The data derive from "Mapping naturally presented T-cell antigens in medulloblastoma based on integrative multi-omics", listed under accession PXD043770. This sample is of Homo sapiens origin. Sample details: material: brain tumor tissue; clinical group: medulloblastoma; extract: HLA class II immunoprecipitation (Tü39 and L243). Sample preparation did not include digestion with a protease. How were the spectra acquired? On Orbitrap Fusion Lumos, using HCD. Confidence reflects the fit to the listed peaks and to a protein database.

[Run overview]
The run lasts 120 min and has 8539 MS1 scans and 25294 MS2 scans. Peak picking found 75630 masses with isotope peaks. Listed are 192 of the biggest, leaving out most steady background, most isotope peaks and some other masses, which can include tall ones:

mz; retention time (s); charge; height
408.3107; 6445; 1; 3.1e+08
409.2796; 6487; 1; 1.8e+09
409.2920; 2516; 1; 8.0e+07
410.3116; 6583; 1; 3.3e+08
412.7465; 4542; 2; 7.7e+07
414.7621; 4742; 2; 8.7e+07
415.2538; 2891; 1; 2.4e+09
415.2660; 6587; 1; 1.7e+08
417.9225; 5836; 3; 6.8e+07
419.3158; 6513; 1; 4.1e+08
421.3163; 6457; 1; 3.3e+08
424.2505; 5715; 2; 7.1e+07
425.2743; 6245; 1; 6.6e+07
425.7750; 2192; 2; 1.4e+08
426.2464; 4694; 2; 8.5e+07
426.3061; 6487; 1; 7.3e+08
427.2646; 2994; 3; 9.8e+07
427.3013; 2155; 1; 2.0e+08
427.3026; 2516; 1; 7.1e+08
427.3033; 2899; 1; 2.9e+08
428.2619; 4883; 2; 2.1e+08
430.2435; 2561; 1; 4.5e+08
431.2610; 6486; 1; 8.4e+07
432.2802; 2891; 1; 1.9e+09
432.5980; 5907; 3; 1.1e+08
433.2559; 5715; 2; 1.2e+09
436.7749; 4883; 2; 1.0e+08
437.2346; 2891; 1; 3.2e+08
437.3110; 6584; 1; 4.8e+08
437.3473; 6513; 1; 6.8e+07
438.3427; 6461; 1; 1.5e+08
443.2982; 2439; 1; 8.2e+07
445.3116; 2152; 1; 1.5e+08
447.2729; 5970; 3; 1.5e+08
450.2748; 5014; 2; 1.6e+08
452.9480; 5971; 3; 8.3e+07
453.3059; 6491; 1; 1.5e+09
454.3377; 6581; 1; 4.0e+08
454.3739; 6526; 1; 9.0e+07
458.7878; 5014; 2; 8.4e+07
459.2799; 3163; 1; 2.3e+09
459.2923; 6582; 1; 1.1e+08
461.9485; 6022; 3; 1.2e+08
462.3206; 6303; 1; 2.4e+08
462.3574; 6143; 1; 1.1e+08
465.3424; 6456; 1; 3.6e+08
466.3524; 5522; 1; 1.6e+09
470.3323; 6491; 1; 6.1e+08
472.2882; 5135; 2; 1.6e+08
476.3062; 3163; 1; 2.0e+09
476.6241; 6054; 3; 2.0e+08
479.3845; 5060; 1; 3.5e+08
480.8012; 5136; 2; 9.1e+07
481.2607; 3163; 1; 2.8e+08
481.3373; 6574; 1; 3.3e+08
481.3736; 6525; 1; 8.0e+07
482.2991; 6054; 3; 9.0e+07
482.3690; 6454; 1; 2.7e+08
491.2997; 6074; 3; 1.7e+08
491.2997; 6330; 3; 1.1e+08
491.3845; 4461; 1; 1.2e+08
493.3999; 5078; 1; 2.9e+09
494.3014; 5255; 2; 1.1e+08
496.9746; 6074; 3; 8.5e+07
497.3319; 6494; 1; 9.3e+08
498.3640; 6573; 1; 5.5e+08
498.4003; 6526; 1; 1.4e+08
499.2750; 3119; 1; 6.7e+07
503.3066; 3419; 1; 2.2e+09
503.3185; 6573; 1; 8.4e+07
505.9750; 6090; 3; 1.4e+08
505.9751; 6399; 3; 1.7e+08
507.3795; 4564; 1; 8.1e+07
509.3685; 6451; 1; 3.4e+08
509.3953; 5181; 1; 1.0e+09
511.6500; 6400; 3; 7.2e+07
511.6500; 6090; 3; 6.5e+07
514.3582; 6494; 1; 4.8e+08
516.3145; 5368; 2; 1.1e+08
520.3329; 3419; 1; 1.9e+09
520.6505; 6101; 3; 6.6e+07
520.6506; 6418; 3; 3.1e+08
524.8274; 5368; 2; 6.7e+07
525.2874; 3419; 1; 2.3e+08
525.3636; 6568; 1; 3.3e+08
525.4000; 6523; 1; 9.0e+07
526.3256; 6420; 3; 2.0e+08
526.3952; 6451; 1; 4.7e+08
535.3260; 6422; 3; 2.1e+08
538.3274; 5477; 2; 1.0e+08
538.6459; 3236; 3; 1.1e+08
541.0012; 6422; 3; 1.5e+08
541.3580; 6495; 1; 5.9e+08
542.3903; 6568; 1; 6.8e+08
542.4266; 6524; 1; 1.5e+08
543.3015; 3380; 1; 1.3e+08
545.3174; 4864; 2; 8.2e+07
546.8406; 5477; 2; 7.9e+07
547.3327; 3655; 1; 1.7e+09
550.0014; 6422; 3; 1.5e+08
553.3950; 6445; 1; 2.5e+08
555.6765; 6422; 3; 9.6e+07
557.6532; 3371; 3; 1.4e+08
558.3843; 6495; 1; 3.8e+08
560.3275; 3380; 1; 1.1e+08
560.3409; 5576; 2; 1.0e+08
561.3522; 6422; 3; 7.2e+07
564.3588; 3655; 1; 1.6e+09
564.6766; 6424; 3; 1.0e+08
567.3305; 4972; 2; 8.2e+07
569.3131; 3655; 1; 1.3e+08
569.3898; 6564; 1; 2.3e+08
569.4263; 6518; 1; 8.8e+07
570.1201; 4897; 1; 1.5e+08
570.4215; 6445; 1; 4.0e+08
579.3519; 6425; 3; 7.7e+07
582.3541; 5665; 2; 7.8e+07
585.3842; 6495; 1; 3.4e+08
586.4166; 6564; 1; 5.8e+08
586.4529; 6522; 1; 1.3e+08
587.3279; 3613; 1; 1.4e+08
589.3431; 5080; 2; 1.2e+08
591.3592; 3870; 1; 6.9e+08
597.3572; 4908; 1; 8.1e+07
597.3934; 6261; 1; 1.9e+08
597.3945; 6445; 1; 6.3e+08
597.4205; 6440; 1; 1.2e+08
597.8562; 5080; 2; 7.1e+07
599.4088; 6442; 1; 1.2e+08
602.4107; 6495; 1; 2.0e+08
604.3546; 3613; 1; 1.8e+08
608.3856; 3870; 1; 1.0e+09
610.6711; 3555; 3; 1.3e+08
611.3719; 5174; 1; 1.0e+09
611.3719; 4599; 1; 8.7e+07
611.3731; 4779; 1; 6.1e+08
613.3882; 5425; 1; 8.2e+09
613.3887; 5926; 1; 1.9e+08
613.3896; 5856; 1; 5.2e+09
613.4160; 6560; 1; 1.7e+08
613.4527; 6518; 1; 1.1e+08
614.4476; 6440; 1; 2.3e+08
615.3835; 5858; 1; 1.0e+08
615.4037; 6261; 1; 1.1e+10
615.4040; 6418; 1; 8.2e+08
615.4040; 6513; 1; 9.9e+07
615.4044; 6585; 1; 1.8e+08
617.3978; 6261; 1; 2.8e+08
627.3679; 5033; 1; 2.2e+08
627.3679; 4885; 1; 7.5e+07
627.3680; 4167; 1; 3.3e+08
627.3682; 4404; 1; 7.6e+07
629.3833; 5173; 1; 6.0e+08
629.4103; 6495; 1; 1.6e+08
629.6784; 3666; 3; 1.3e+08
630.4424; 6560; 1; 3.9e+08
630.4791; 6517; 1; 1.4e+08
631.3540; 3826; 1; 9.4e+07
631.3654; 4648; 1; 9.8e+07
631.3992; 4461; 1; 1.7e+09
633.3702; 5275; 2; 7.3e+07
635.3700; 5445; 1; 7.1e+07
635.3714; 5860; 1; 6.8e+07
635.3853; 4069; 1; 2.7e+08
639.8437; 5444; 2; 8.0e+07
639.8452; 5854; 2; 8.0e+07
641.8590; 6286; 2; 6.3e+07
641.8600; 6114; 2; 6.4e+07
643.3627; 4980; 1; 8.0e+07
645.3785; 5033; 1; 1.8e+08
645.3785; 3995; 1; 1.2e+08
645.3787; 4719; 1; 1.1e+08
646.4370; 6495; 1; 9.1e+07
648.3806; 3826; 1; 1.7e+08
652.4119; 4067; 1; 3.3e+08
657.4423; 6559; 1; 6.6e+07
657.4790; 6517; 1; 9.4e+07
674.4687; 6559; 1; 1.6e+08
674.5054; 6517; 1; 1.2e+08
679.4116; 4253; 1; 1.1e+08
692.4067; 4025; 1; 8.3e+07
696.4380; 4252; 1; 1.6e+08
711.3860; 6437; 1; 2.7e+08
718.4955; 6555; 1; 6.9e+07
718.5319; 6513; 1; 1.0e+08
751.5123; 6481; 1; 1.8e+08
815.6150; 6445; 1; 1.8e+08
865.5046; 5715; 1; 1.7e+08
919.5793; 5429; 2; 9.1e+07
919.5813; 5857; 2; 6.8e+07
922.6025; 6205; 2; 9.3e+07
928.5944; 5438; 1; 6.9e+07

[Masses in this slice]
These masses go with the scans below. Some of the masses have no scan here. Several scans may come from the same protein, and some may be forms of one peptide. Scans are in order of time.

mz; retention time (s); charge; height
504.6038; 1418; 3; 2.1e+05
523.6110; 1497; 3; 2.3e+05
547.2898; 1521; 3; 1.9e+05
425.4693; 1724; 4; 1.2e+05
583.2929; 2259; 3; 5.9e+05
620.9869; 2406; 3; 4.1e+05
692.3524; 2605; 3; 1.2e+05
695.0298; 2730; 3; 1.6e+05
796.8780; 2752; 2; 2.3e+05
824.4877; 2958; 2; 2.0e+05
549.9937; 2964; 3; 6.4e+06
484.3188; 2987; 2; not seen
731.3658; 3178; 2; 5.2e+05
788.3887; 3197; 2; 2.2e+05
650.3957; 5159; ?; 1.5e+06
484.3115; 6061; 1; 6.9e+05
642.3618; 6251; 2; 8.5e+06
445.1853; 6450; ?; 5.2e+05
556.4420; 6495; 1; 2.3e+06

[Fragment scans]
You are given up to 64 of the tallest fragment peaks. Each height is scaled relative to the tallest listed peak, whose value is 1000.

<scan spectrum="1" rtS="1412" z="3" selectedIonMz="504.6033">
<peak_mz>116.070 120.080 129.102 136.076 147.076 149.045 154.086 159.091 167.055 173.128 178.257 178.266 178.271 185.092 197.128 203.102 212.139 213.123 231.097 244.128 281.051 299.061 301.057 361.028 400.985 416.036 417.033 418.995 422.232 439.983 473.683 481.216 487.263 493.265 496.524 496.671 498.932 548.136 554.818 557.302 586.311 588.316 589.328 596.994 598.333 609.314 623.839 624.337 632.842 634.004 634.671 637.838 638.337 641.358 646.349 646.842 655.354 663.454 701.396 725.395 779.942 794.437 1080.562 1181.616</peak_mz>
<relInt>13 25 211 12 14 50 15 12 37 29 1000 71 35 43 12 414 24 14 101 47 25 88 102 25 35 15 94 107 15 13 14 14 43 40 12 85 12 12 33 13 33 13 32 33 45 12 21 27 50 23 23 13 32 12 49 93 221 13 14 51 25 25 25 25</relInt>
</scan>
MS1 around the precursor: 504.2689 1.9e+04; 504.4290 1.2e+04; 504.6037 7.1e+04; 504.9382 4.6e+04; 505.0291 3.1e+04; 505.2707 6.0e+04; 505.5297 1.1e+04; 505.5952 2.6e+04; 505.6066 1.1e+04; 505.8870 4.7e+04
Proposed peptide: KTTWAIKHAASNPS (high)
Source protein: Heterogeneous nuclear ribonucleoprotein U-like protein 1 (HNRNPUL1, Q9BUJ2)
Peaks accounted for: {"159.091": "immonium W", "185.092": "y2-H2O+", "203.102": "y2+", "212.139": "b2-H2O+", "213.123": "b2-NH3+", "498.932": "precursor-NH3+++", "554.818": "b10++", "588.316": "b5+", "589.328": "b11-H2O++", "598.333": "b11++", "646.349": "b12-H2O++", "646.842": "b12-NH3++", "655.354": "b12++", "701.396": "b6+", "1181.616": "y11+"}

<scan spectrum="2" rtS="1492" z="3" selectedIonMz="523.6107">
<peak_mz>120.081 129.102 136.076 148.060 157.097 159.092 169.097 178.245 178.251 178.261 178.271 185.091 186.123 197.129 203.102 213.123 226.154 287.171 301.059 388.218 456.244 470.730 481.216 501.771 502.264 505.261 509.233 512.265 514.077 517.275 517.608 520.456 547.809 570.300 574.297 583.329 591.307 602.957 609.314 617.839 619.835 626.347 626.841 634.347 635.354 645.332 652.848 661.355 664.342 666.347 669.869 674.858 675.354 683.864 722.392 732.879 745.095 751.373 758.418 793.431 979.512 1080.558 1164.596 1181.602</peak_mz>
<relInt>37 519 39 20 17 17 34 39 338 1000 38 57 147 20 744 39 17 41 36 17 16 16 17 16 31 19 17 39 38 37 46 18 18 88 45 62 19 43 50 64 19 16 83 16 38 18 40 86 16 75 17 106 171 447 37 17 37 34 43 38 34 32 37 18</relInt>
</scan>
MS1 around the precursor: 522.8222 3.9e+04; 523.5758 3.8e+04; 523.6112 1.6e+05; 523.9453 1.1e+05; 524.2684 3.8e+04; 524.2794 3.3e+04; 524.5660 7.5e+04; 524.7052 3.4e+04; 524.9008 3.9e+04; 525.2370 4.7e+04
Relative to scan 1, this peptide measures about 57.02 Da heavier. The peaks in common include that scan's y2+ and y11+. Moved by the same mass, divided by the ion's charge: that scan's b5+ to 645.332 (b6+ here), b6+ to 758.418 (b7+ here), b10++ to 583.329 (b11++ here), b11++ to 626.841 (b12++ here), b12++ to 683.864 (b13++ here).
Proposed peptide: GKTTWAIKHAASNPS (very high)
Source protein: Heterogeneous nuclear ribonucleoprotein U-like protein 1 (HNRNPUL1, Q9BUJ2)
Peaks accounted for: {"159.092": "immonium W", "169.097": "b2-NH3+", "185.091": "y2-H2O+", "186.123": "b2+", "203.102": "y2+", "287.171": "b3+", "388.218": "b4+", "517.275": "internal KTTW", "517.608": "precursor-H2O+++", "547.809": "b10++", "574.297": "b5+", "583.329": "b11++", "591.307": "y11++", "617.839": "b12-H2O++", "626.841": "b12++", "645.332": "b6+", "674.858": "b13-H2O++", "675.354": "b13-NH3++", "683.864": "b13++", "758.418": "b7+", "1181.602": "y11+"}

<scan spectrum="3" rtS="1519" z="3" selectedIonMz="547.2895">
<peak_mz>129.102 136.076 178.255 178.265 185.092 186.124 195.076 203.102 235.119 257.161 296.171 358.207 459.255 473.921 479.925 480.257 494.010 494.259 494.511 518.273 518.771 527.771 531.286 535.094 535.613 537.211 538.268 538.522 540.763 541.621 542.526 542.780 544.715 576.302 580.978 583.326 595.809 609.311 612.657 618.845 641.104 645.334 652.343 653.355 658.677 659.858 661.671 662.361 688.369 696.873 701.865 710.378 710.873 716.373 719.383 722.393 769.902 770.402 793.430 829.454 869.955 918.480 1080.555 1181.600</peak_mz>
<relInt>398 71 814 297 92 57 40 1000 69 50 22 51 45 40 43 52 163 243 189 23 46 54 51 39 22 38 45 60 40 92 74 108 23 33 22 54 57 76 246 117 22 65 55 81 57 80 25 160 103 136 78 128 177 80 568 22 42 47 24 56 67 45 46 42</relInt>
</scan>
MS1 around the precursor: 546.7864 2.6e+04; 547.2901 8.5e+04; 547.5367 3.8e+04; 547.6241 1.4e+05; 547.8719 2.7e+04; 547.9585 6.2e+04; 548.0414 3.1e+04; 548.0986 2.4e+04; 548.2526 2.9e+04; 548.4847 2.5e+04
Against scan 2, the neutral mass is about 71.04 Da heavier. Shared peaks include that scan's y2+ and y11+. Shifted by that mass: scan 2's b2+ to 257.161 (b3+ here), b3+ to 358.207 (b4+ here), b4+ to 459.255 (b5+ here), b5+ to 645.334 (b6+ here), b6+ to 716.373 (b7+ here).
Proposed peptide: AGKTTWAIKHAASNPS (very high)
Source protein: Heterogeneous nuclear ribonucleoprotein U-like protein 1 (HNRNPUL1, Q9BUJ2)
Peaks accounted for: {"185.092": "y2-H2O+", "203.102": "y2+", "257.161": "b3+", "358.207": "b4+", "459.255": "b5+", "583.326": "b11++", "618.845": "b12++", "645.334": "b6+", "653.355": "b13-H2O++", "662.361": "b13++", "710.378": "b14-H2O++", "710.873": "b14-NH3++", "716.373": "b7+", "719.383": "b14++", "829.454": "b8+", "1181.600": "y11+"}

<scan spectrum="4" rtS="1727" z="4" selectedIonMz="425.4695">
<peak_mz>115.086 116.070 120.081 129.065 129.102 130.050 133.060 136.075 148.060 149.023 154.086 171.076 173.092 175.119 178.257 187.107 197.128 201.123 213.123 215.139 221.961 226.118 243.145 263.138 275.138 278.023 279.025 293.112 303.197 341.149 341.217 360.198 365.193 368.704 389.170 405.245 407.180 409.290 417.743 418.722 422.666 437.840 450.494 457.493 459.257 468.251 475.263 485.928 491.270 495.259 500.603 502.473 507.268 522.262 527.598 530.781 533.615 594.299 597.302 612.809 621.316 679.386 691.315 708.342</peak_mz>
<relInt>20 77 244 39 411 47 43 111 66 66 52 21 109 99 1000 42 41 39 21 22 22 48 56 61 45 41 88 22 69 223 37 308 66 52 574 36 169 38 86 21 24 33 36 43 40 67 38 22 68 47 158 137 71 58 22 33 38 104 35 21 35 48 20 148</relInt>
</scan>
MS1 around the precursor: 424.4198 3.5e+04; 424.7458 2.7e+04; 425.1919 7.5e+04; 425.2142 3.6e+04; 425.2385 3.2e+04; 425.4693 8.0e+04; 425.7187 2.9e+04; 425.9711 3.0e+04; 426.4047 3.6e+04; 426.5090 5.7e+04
Proposed peptide: TNNKYEIKNSFGQR (very high)
Source protein: Phospholipid scramblase 1 (PLSCR1, O15162)
Peaks accounted for: {"120.081": "immonium F", "136.075": "immonium Y", "175.119": "y1+", "360.198": "y3+", "418.722": "y7++", "475.263": "y8++", "495.259": "y12+++", "507.268": "y4+", "530.781": "y9-H2O++", "594.299": "y5+", "612.809": "y10-NH3++", "621.316": "y10++", "691.315": "y6-NH3+", "708.342": "y6+"}

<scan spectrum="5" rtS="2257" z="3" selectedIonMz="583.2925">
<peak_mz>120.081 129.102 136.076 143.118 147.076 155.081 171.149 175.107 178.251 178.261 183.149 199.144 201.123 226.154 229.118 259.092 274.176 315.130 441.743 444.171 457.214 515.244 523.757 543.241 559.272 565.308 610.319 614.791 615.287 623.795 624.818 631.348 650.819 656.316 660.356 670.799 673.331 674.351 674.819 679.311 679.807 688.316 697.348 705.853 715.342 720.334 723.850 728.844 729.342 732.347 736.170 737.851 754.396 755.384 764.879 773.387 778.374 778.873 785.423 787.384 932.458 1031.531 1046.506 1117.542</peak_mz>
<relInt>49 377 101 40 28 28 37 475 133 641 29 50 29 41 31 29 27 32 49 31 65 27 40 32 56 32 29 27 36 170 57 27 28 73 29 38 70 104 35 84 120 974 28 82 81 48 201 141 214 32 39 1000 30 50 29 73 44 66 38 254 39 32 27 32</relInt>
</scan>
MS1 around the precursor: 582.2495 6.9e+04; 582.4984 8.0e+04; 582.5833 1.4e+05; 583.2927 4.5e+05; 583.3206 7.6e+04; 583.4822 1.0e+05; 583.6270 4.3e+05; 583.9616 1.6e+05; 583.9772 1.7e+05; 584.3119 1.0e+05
Proposed peptide: RNGEKM[Oxidation]SINAEEVVVG (very high)
Source protein: Sodium/potassium-transporting ATPase subunit alpha-1 (ATP1A1, P05023)
Peaks accounted for: {"171.149": "internal VV-CO", "175.107": "y2+", "199.144": "internal VV", "201.123": "internal SI", "229.118": "internal EV", "259.092": "internal EE", "274.176": "y3+", "315.130": "internal NAE", "444.171": "internal NAEE", "457.214": "b4+", "515.244": "b9-NH3++", "523.757": "b9++", "559.272": "b10++", "614.791": "b11-H2O++", "615.287": "b11-NH3++", "623.795": "b11++", "679.311": "b12-H2O++", "679.807": "b12-NH3++", "688.316": "b12++", "728.844": "b13-H2O++", "729.342": "b13-NH3++", "732.347": "b6+", "737.851": "b13++", "755.384": "b7-CH4SO+", "778.374": "b14-H2O++", "778.873": "b14-NH3++", "787.384": "b14++", "932.458": "b8+", "1046.506": "b9+", "1117.542": "b10+"}

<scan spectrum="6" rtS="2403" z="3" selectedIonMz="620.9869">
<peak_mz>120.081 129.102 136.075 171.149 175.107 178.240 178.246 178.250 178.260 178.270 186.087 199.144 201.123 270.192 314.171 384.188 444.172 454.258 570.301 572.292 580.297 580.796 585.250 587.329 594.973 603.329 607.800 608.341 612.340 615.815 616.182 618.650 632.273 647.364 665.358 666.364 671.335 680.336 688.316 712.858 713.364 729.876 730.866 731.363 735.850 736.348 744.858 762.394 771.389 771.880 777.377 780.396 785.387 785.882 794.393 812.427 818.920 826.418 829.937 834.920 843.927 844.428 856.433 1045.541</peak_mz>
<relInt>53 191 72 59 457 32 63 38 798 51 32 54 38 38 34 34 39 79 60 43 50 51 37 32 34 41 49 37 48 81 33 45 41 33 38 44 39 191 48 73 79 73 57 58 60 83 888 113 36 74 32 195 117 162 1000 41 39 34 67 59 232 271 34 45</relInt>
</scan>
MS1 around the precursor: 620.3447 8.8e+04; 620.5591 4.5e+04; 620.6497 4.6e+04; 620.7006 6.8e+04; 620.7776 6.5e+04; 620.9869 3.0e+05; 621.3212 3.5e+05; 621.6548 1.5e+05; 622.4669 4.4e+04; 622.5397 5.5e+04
Compared with scan 5, the neutral mass is about 113.08 Da heavier. Recurring here: scan 5's y2+. Shifted by that mass, divided by the ion's charge: that scan's b4+ to 570.301 (b5+ here), b8+ to 1045.541 (b9+ here), b9++ to 580.297 (b10++ here), b10++ to 615.815 (b11++ here), b11++ to 680.336 (b12++ here).
Proposed peptide: IRNGEKM[Oxidation]SINAEEVVVG (very high)
Source protein: Sodium/potassium-transporting ATPase subunit alpha-1 (ATP1A1, P05023)
Peaks accounted for: {"171.149": "internal VV-CO", "175.107": "y2+", "186.087": "internal NA", "199.144": "internal VV", "201.123": "internal SI", "270.192": "b2+", "444.172": "internal NAEE", "570.301": "b5+", "580.297": "b10++", "580.796": "b10++ 13C", "615.815": "b11++", "671.335": "b12-H2O++", "680.336": "b12++", "735.850": "b13-H2O++", "736.348": "b13-NH3++", "744.858": "b13++", "785.387": "b14-H2O++", "785.882": "b14-NH3++", "794.393": "b14++", "834.920": "b15-H2O++", "843.927": "b15++", "844.428": "b15++ 13C", "1045.541": "b9+"}

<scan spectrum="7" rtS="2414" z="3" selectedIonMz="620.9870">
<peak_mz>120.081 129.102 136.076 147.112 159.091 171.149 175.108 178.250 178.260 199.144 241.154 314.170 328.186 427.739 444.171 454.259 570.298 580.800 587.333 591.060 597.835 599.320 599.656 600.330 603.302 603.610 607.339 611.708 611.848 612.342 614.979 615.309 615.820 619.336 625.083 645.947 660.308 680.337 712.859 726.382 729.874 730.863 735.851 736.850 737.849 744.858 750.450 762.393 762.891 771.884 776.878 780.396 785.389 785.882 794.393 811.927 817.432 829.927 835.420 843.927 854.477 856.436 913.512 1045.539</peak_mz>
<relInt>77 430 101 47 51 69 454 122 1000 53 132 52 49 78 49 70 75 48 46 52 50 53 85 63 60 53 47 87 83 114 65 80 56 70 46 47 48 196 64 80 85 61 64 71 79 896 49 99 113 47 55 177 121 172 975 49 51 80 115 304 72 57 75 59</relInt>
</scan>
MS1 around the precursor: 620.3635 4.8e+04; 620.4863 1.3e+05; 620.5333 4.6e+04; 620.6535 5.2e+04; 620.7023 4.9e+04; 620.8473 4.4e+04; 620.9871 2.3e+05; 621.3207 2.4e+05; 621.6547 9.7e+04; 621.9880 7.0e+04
Same precursor as scan 6 and at about the same time. Shared peaks include that scan's b5+, b9+, b11++, b12++, b13++, b14++, b15++ and y2+.
Proposed peptide: IRNGEKM[Oxidation]SINAEEVVVG (high)
Source protein: Sodium/potassium-transporting ATPase subunit alpha-1 (ATP1A1, P05023)
Peaks accounted for: {"171.149": "internal VV-CO", "175.108": "y2+", "199.144": "internal VV", "328.186": "internal EVV", "444.171": "internal NAEE", "570.298": "b5+", "599.656": "precursor-CH4SO+++", "614.979": "precursor-H2O+++", "615.309": "precursor-NH3+++", "615.820": "b11++", "680.337": "b12++", "735.851": "b13-H2O++", "744.858": "b13++", "785.389": "b14-H2O++", "785.882": "b14-NH3++", "794.393": "b14++", "835.420": "b15-NH3++", "843.927": "b15++", "1045.539": "b9+"}

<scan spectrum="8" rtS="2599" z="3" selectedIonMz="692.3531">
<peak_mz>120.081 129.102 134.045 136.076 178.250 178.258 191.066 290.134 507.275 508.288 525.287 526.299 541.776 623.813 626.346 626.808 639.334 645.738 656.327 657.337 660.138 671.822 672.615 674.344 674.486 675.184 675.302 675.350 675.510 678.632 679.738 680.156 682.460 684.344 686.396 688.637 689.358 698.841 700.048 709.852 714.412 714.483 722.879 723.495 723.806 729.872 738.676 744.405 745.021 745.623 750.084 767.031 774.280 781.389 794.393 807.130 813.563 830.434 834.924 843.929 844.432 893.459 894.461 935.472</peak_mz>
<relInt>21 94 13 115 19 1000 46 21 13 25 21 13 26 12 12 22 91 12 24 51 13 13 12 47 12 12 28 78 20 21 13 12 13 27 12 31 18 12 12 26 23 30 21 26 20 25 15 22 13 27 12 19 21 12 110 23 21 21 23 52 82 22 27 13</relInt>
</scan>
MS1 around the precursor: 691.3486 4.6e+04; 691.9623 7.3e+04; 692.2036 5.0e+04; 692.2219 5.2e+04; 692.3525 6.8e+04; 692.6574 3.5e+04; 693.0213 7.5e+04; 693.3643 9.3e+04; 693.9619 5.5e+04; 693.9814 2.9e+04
Proposed peptide: VIRNGEKM[Oxidation]SINAEEVVVGD (high)
Source protein: Sodium/potassium-transporting ATPase subunit alpha-1 (ATP1A1, P05023)
Peaks accounted for: {"134.045": "y1+", "191.066": "y2+", "290.134": "y3+", "729.872": "b13++", "794.393": "b14++", "834.924": "b15-H2O++", "843.929": "b15++", "844.432": "b15++ 13C", "893.459": "b16++"}

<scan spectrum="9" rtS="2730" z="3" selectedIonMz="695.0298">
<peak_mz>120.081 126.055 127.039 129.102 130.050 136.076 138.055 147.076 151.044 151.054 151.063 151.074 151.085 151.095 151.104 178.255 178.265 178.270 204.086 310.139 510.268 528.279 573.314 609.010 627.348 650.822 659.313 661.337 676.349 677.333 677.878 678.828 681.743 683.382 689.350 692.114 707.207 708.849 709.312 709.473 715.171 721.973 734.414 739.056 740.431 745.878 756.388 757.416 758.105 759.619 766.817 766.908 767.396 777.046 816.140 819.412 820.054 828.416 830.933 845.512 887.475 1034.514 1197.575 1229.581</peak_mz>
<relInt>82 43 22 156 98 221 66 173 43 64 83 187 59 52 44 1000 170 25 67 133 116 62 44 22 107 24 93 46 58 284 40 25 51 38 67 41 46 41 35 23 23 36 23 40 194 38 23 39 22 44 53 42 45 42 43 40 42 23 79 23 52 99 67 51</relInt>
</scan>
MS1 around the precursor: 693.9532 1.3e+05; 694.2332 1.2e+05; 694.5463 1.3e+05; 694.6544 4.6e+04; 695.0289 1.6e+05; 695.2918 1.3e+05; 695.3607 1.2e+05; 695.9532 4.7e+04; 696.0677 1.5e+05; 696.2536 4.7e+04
Proposed peptide: SPTNKVIPTSSEKYQIYQ (high)
Source protein: Matrix-remodeling-associated protein 5 (MXRA5, Q9NR99)
Peaks accounted for: {"130.050": "y1-NH3+", "136.076": "immonium Y", "147.076": "y1+", "310.139": "y2+", "510.268": "b5-H2O+", "528.279": "b5+", "627.348": "b6+", "689.350": "precursor-NH3+++", "740.431": "b7+", "766.908": "b14++", "830.933": "b15++", "887.475": "b16++", "1229.581": "y10-NH3+"}

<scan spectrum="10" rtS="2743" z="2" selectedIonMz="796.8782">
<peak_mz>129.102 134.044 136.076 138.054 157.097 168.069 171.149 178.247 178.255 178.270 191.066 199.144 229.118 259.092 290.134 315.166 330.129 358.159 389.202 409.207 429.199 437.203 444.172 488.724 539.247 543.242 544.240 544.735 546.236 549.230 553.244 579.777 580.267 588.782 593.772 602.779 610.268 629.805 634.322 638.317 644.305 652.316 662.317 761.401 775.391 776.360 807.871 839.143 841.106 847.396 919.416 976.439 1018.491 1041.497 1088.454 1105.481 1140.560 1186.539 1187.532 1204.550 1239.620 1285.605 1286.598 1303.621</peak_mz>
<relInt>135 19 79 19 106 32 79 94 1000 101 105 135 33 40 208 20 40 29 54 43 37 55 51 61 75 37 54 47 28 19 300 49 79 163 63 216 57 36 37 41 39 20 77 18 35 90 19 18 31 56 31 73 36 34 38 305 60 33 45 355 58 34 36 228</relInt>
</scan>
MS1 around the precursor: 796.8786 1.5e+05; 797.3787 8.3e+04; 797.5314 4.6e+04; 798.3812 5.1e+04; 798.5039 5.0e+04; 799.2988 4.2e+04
Relative to scan 8, this peptide measures about 482.30 Da lighter. Recurring here: that scan's y1+, y2+ and y3+. Moved by the same mass, divided by the ion's charge: that scan's b13++ to 488.724 (b9++ here), b14++ to 553.244 (b10++ here), b15++ to 602.779 (b11++ here), b16++ to 652.316 (b12++ here).
Proposed peptide: GEKM[Oxidation]SINAEEVVVGD (very high)
Source protein: Sodium/potassium-transporting ATPase subunit alpha-1 (ATP1A1, P05023)
Peaks accounted for: {"129.102": "internal VG-CO", "134.044": "y1+", "157.097": "internal VG", "171.149": "internal VV-CO", "191.066": "y2+", "199.144": "internal VV", "229.118": "internal EV", "259.092": "internal EE", "290.134": "y3+", "315.166": "b3+", "330.129": "internal AEE", "358.159": "internal EEV", "389.202": "y4+", "429.199": "internal AEEV", "444.172": "internal NAEE", "488.724": "b9++", "544.240": "b10-H2O++", "544.735": "b10-NH3++", "549.230": "b5+", "553.244": "b10++", "593.772": "b11-H2O++", "602.779": "b11++", "634.322": "a6+", "644.305": "b6-H2O+", "652.316": "b12++", "662.317": "b6+", "776.360": "b7+", "847.396": "b8+", "976.439": "b9+", "1088.454": "b10-NH3+", "1105.481": "b10+", "1186.539": "b11-H2O+", "1187.532": "b11-NH3+", "1204.550": "b11+", "1239.620": "b12-CH4SO+", "1285.605": "b12-H2O+", "1286.598": "b12-NH3+", "1303.621": "b12+"}

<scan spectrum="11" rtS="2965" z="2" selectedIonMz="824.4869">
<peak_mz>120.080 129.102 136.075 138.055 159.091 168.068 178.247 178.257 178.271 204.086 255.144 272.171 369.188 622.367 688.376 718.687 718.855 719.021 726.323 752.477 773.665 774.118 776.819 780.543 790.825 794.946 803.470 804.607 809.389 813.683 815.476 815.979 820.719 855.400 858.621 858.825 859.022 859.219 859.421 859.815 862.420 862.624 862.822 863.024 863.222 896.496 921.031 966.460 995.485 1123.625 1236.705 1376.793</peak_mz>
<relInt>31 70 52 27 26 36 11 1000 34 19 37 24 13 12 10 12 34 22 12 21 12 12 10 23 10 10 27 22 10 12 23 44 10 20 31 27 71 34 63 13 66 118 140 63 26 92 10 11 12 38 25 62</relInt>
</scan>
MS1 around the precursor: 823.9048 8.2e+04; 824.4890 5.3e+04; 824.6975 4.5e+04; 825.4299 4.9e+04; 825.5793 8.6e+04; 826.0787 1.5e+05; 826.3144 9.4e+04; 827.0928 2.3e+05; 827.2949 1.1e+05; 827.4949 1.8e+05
Proposed peptide: IAARLNIPVSQVNPR (high)
Source protein: Sodium/potassium-transporting ATPase subunit alpha-1 (ATP1A1, P05023) (or a close relative)
Peaks accounted for: {"255.144": "y2-NH3+", "272.171": "y2+", "369.188": "y3-NH3+", "622.367": "b6-NH3+", "752.477": "b7+", "815.476": "precursor-H2O++", "815.979": "precursor-NH3++", "896.496": "y8+", "1123.625": "y10+", "1236.705": "y11+", "1376.793": "b13+"}

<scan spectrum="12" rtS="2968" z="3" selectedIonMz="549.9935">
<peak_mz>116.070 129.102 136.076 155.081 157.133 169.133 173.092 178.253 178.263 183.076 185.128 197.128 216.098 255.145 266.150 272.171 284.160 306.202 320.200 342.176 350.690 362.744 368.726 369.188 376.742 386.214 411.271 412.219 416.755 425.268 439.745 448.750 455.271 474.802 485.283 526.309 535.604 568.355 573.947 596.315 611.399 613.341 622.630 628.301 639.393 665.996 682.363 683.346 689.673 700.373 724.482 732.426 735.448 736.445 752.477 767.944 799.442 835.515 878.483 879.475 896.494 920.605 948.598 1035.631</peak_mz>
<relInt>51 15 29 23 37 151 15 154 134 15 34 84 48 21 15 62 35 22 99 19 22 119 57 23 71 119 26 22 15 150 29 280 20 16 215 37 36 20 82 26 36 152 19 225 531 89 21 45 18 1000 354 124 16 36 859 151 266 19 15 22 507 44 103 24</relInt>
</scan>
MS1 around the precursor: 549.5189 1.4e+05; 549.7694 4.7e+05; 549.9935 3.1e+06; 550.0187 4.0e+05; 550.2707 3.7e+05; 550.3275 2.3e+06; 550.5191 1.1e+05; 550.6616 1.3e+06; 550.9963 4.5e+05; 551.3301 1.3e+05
Same neutral mass as scan 11, in a different charge state and at about the same time. The peaks in common include that scan's b7+, y2+ and y8+.
Proposed peptide: IAARLNIPVSQVNPR (very high)
Source protein: Sodium/potassium-transporting ATPase subunit alpha-1 (ATP1A1, P05023) (or a close relative)
Peaks accounted for: {"157.133": "a2+", "169.133": "internal PV-CO", "185.128": "b2+", "197.128": "internal PV", "216.098": "internal SQ", "255.145": "y2-NH3+", "266.150": "internal PVS-H2O", "272.171": "y2+", "284.160": "internal PVS", "320.200": "b6++", "342.176": "y6-NH3++", "350.690": "y6++", "369.188": "y3-NH3+", "376.742": "b7++", "386.214": "y3+", "412.219": "internal PVSQ", "416.755": "b8-NH3++", "425.268": "b8++", "439.745": "y8-H2O++", "448.750": "y8++", "455.271": "internal ARLN", "474.802": "b9++", "485.283": "y4+", "596.315": "y5-NH3+", "611.399": "a6+", "613.341": "y5+", "639.393": "b6+", "682.363": "y6-H2O+", "683.346": "y6-NH3+", "700.373": "y6+", "724.482": "a7+", "732.426": "y13++", "735.448": "b7-NH3+", "752.477": "b7+", "767.944": "y14++", "799.442": "y7+", "878.483": "y8-H2O+", "879.475": "y8-NH3+", "896.494": "y8+", "920.605": "a9+", "948.598": "b9+", "1035.631": "b10+"}

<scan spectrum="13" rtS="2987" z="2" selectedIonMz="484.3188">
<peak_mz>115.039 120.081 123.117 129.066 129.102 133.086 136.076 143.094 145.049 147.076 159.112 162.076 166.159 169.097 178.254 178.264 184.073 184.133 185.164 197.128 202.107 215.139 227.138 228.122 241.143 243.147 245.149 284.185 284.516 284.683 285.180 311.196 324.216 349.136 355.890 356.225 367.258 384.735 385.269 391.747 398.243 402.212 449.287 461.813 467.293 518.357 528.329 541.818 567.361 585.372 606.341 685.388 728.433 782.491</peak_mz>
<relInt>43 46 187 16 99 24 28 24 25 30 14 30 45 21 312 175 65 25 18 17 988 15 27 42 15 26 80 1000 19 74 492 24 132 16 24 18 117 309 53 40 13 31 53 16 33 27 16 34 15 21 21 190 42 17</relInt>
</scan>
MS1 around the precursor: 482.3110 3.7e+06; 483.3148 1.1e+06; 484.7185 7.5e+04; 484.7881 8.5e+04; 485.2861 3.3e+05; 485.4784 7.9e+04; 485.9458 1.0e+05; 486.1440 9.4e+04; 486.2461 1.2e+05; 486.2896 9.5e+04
Proposed peptide: unassigned

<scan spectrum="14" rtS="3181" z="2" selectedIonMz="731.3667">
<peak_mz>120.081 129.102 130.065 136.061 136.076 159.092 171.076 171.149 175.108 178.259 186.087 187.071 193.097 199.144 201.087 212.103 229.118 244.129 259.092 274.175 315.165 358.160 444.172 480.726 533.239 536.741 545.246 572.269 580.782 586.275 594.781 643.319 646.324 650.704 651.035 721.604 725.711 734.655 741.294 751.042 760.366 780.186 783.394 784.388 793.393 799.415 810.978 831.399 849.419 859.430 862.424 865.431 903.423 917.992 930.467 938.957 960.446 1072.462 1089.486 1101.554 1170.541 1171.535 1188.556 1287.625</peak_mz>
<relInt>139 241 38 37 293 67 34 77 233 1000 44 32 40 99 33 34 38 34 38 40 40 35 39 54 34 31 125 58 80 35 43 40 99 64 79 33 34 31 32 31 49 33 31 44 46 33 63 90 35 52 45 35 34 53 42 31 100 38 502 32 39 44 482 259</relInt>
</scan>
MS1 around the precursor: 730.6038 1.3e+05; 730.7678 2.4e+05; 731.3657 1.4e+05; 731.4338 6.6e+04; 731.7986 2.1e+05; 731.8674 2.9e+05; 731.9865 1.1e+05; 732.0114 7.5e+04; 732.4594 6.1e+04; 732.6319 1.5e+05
Compared with scan 5, this peptide measures about 286.14 Da lighter. Recurring here: that scan's y2+ and y3+. Moved by the same mass, divided by the ion's charge: scan 5's b8+ to 646.324 (b6+ here), b9+ to 760.366 (b7+ here), b10+ to 831.399 (b8+ here), b11++ to 480.726 (b9++ here), b12++ to 545.246 (b10++ here).
Proposed peptide: GEKMSINAEEVVVG (very high)
Source protein: Sodium/potassium-transporting ATPase subunit alpha-1 (ATP1A1, P05023)
Peaks accounted for: {"171.149": "internal VV-CO", "175.108": "y2+", "186.087": "internal NA", "187.071": "b2+", "199.144": "internal VV", "201.087": "internal AE", "229.118": "internal EV", "259.092": "internal EE", "274.175": "y3+", "315.165": "b3+", "358.160": "internal EEV", "444.172": "internal NAEE", "480.726": "b9++", "533.239": "b5+", "545.246": "b10++", "594.781": "b11++", "646.324": "b6+", "760.366": "b7+", "831.399": "b8+", "960.446": "b9+", "1072.462": "b10-NH3+", "1089.486": "b10+", "1170.541": "b11-H2O+", "1171.535": "b11-NH3+", "1188.556": "b11+", "1287.625": "b12+"}

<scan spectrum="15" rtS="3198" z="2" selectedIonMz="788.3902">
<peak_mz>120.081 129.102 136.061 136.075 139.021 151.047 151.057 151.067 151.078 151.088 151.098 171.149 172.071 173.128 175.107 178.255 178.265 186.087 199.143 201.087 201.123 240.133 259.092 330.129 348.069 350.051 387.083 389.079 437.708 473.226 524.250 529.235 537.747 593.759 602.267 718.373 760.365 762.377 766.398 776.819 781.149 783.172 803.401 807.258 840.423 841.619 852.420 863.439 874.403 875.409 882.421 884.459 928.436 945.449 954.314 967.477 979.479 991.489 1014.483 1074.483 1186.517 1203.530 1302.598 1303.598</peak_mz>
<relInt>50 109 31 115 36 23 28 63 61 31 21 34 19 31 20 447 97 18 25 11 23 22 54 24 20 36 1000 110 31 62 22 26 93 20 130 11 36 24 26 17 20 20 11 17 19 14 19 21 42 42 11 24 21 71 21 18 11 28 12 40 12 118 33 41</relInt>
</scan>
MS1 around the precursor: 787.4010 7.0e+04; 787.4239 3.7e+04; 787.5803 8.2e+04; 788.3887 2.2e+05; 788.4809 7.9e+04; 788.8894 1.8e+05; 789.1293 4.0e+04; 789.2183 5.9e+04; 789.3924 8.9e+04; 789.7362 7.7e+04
Relative to scan 14, this peptide measures about 114.05 Da heavier. Recurring here: scan 14's y2+. Moved by the same mass, divided by the ion's charge: that scan's b6+ to 760.365 (b7+ here), b7+ to 874.403 (b8+ here), b8+ to 945.449 (b9+ here), b9+ to 1074.483 (b10+ here), b9++ to 537.747 (b10++ here).
Proposed peptide: NGEKMSINAEEVVVG (very high)
Source protein: Sodium/potassium-transporting ATPase subunit alpha-1 (ATP1A1, P05023)
Peaks accounted for: {"172.071": "b2+", "175.107": "y2+", "330.129": "internal AEE", "437.708": "b8++", "473.226": "b9++", "529.235": "b10-NH3++", "537.747": "b10++", "593.759": "b11-NH3++", "602.267": "b11++", "760.365": "b7+", "874.403": "b8+", "875.409": "b8+ 13C", "945.449": "b9+", "1074.483": "b10+", "1203.530": "b11+", "1302.598": "b12+", "1303.598": "b12+ 13C"}

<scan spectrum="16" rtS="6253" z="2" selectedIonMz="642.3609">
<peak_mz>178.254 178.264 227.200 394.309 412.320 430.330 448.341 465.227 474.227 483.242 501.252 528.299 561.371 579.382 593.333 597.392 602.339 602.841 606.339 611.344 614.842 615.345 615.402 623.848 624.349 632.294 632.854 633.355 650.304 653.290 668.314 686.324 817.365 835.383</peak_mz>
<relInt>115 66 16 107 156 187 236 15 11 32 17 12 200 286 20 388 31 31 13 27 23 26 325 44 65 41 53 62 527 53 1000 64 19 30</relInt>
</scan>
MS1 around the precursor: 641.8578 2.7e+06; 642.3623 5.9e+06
Proposed peptide: unidentified

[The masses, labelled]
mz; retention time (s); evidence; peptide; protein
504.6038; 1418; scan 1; KTTWAIKHAASNPS; HNRNPUL1
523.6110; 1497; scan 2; GKTTWAIKHAASNPS; HNRNPUL1
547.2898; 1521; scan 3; AGKTTWAIKHAASNPS; HNRNPUL1
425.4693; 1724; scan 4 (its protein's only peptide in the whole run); TNNKYEIKNSFGQR; PLSCR1 (rests on one peptide)
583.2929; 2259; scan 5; RNGEKM[Oxidation]SINAEEVVVG; ATP1A1
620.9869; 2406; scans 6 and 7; IRNGEKM[Oxidation]SINAEEVVVG; ATP1A1
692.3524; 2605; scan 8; VIRNGEKM[Oxidation]SINAEEVVVGD; ATP1A1
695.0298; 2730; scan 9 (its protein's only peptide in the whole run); SPTNKVIPTSSEKYQIYQ; MXRA5 (rests on one peptide)
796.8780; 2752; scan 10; GEKM[Oxidation]SINAEEVVVGD; ATP1A1
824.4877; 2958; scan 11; IAARLNIPVSQVNPR; ATP1A1 (or a close relative)
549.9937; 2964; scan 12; IAARLNIPVSQVNPR; ATP1A1 (or a close relative)
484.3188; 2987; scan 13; not assigned; -
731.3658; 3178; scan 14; GEKMSINAEEVVVG; ATP1A1
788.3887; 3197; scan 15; NGEKMSINAEEVVVG; ATP1A1
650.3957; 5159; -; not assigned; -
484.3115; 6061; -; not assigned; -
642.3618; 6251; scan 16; not assigned; -
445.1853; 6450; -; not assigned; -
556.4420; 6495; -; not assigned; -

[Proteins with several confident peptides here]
- Scans 1, 2 and 3: 3 peptides of Heterogeneous nuclear ribonucleoprotein U-like protein 1 (HNRNPUL1, Q9BUJ2). These scans cover residues 432-447 of its 856 residues.
- Scans 5, 6, 7, 8, 10, 11, 12, 14 and 15: 7 peptides of Sodium/potassium-transporting ATPase subunit alpha-1 (ATP1A1, P05023). These scans cover residues 171-189 and 644-658 of its 1023 residues. 1 of the peptides could also come from a close relative.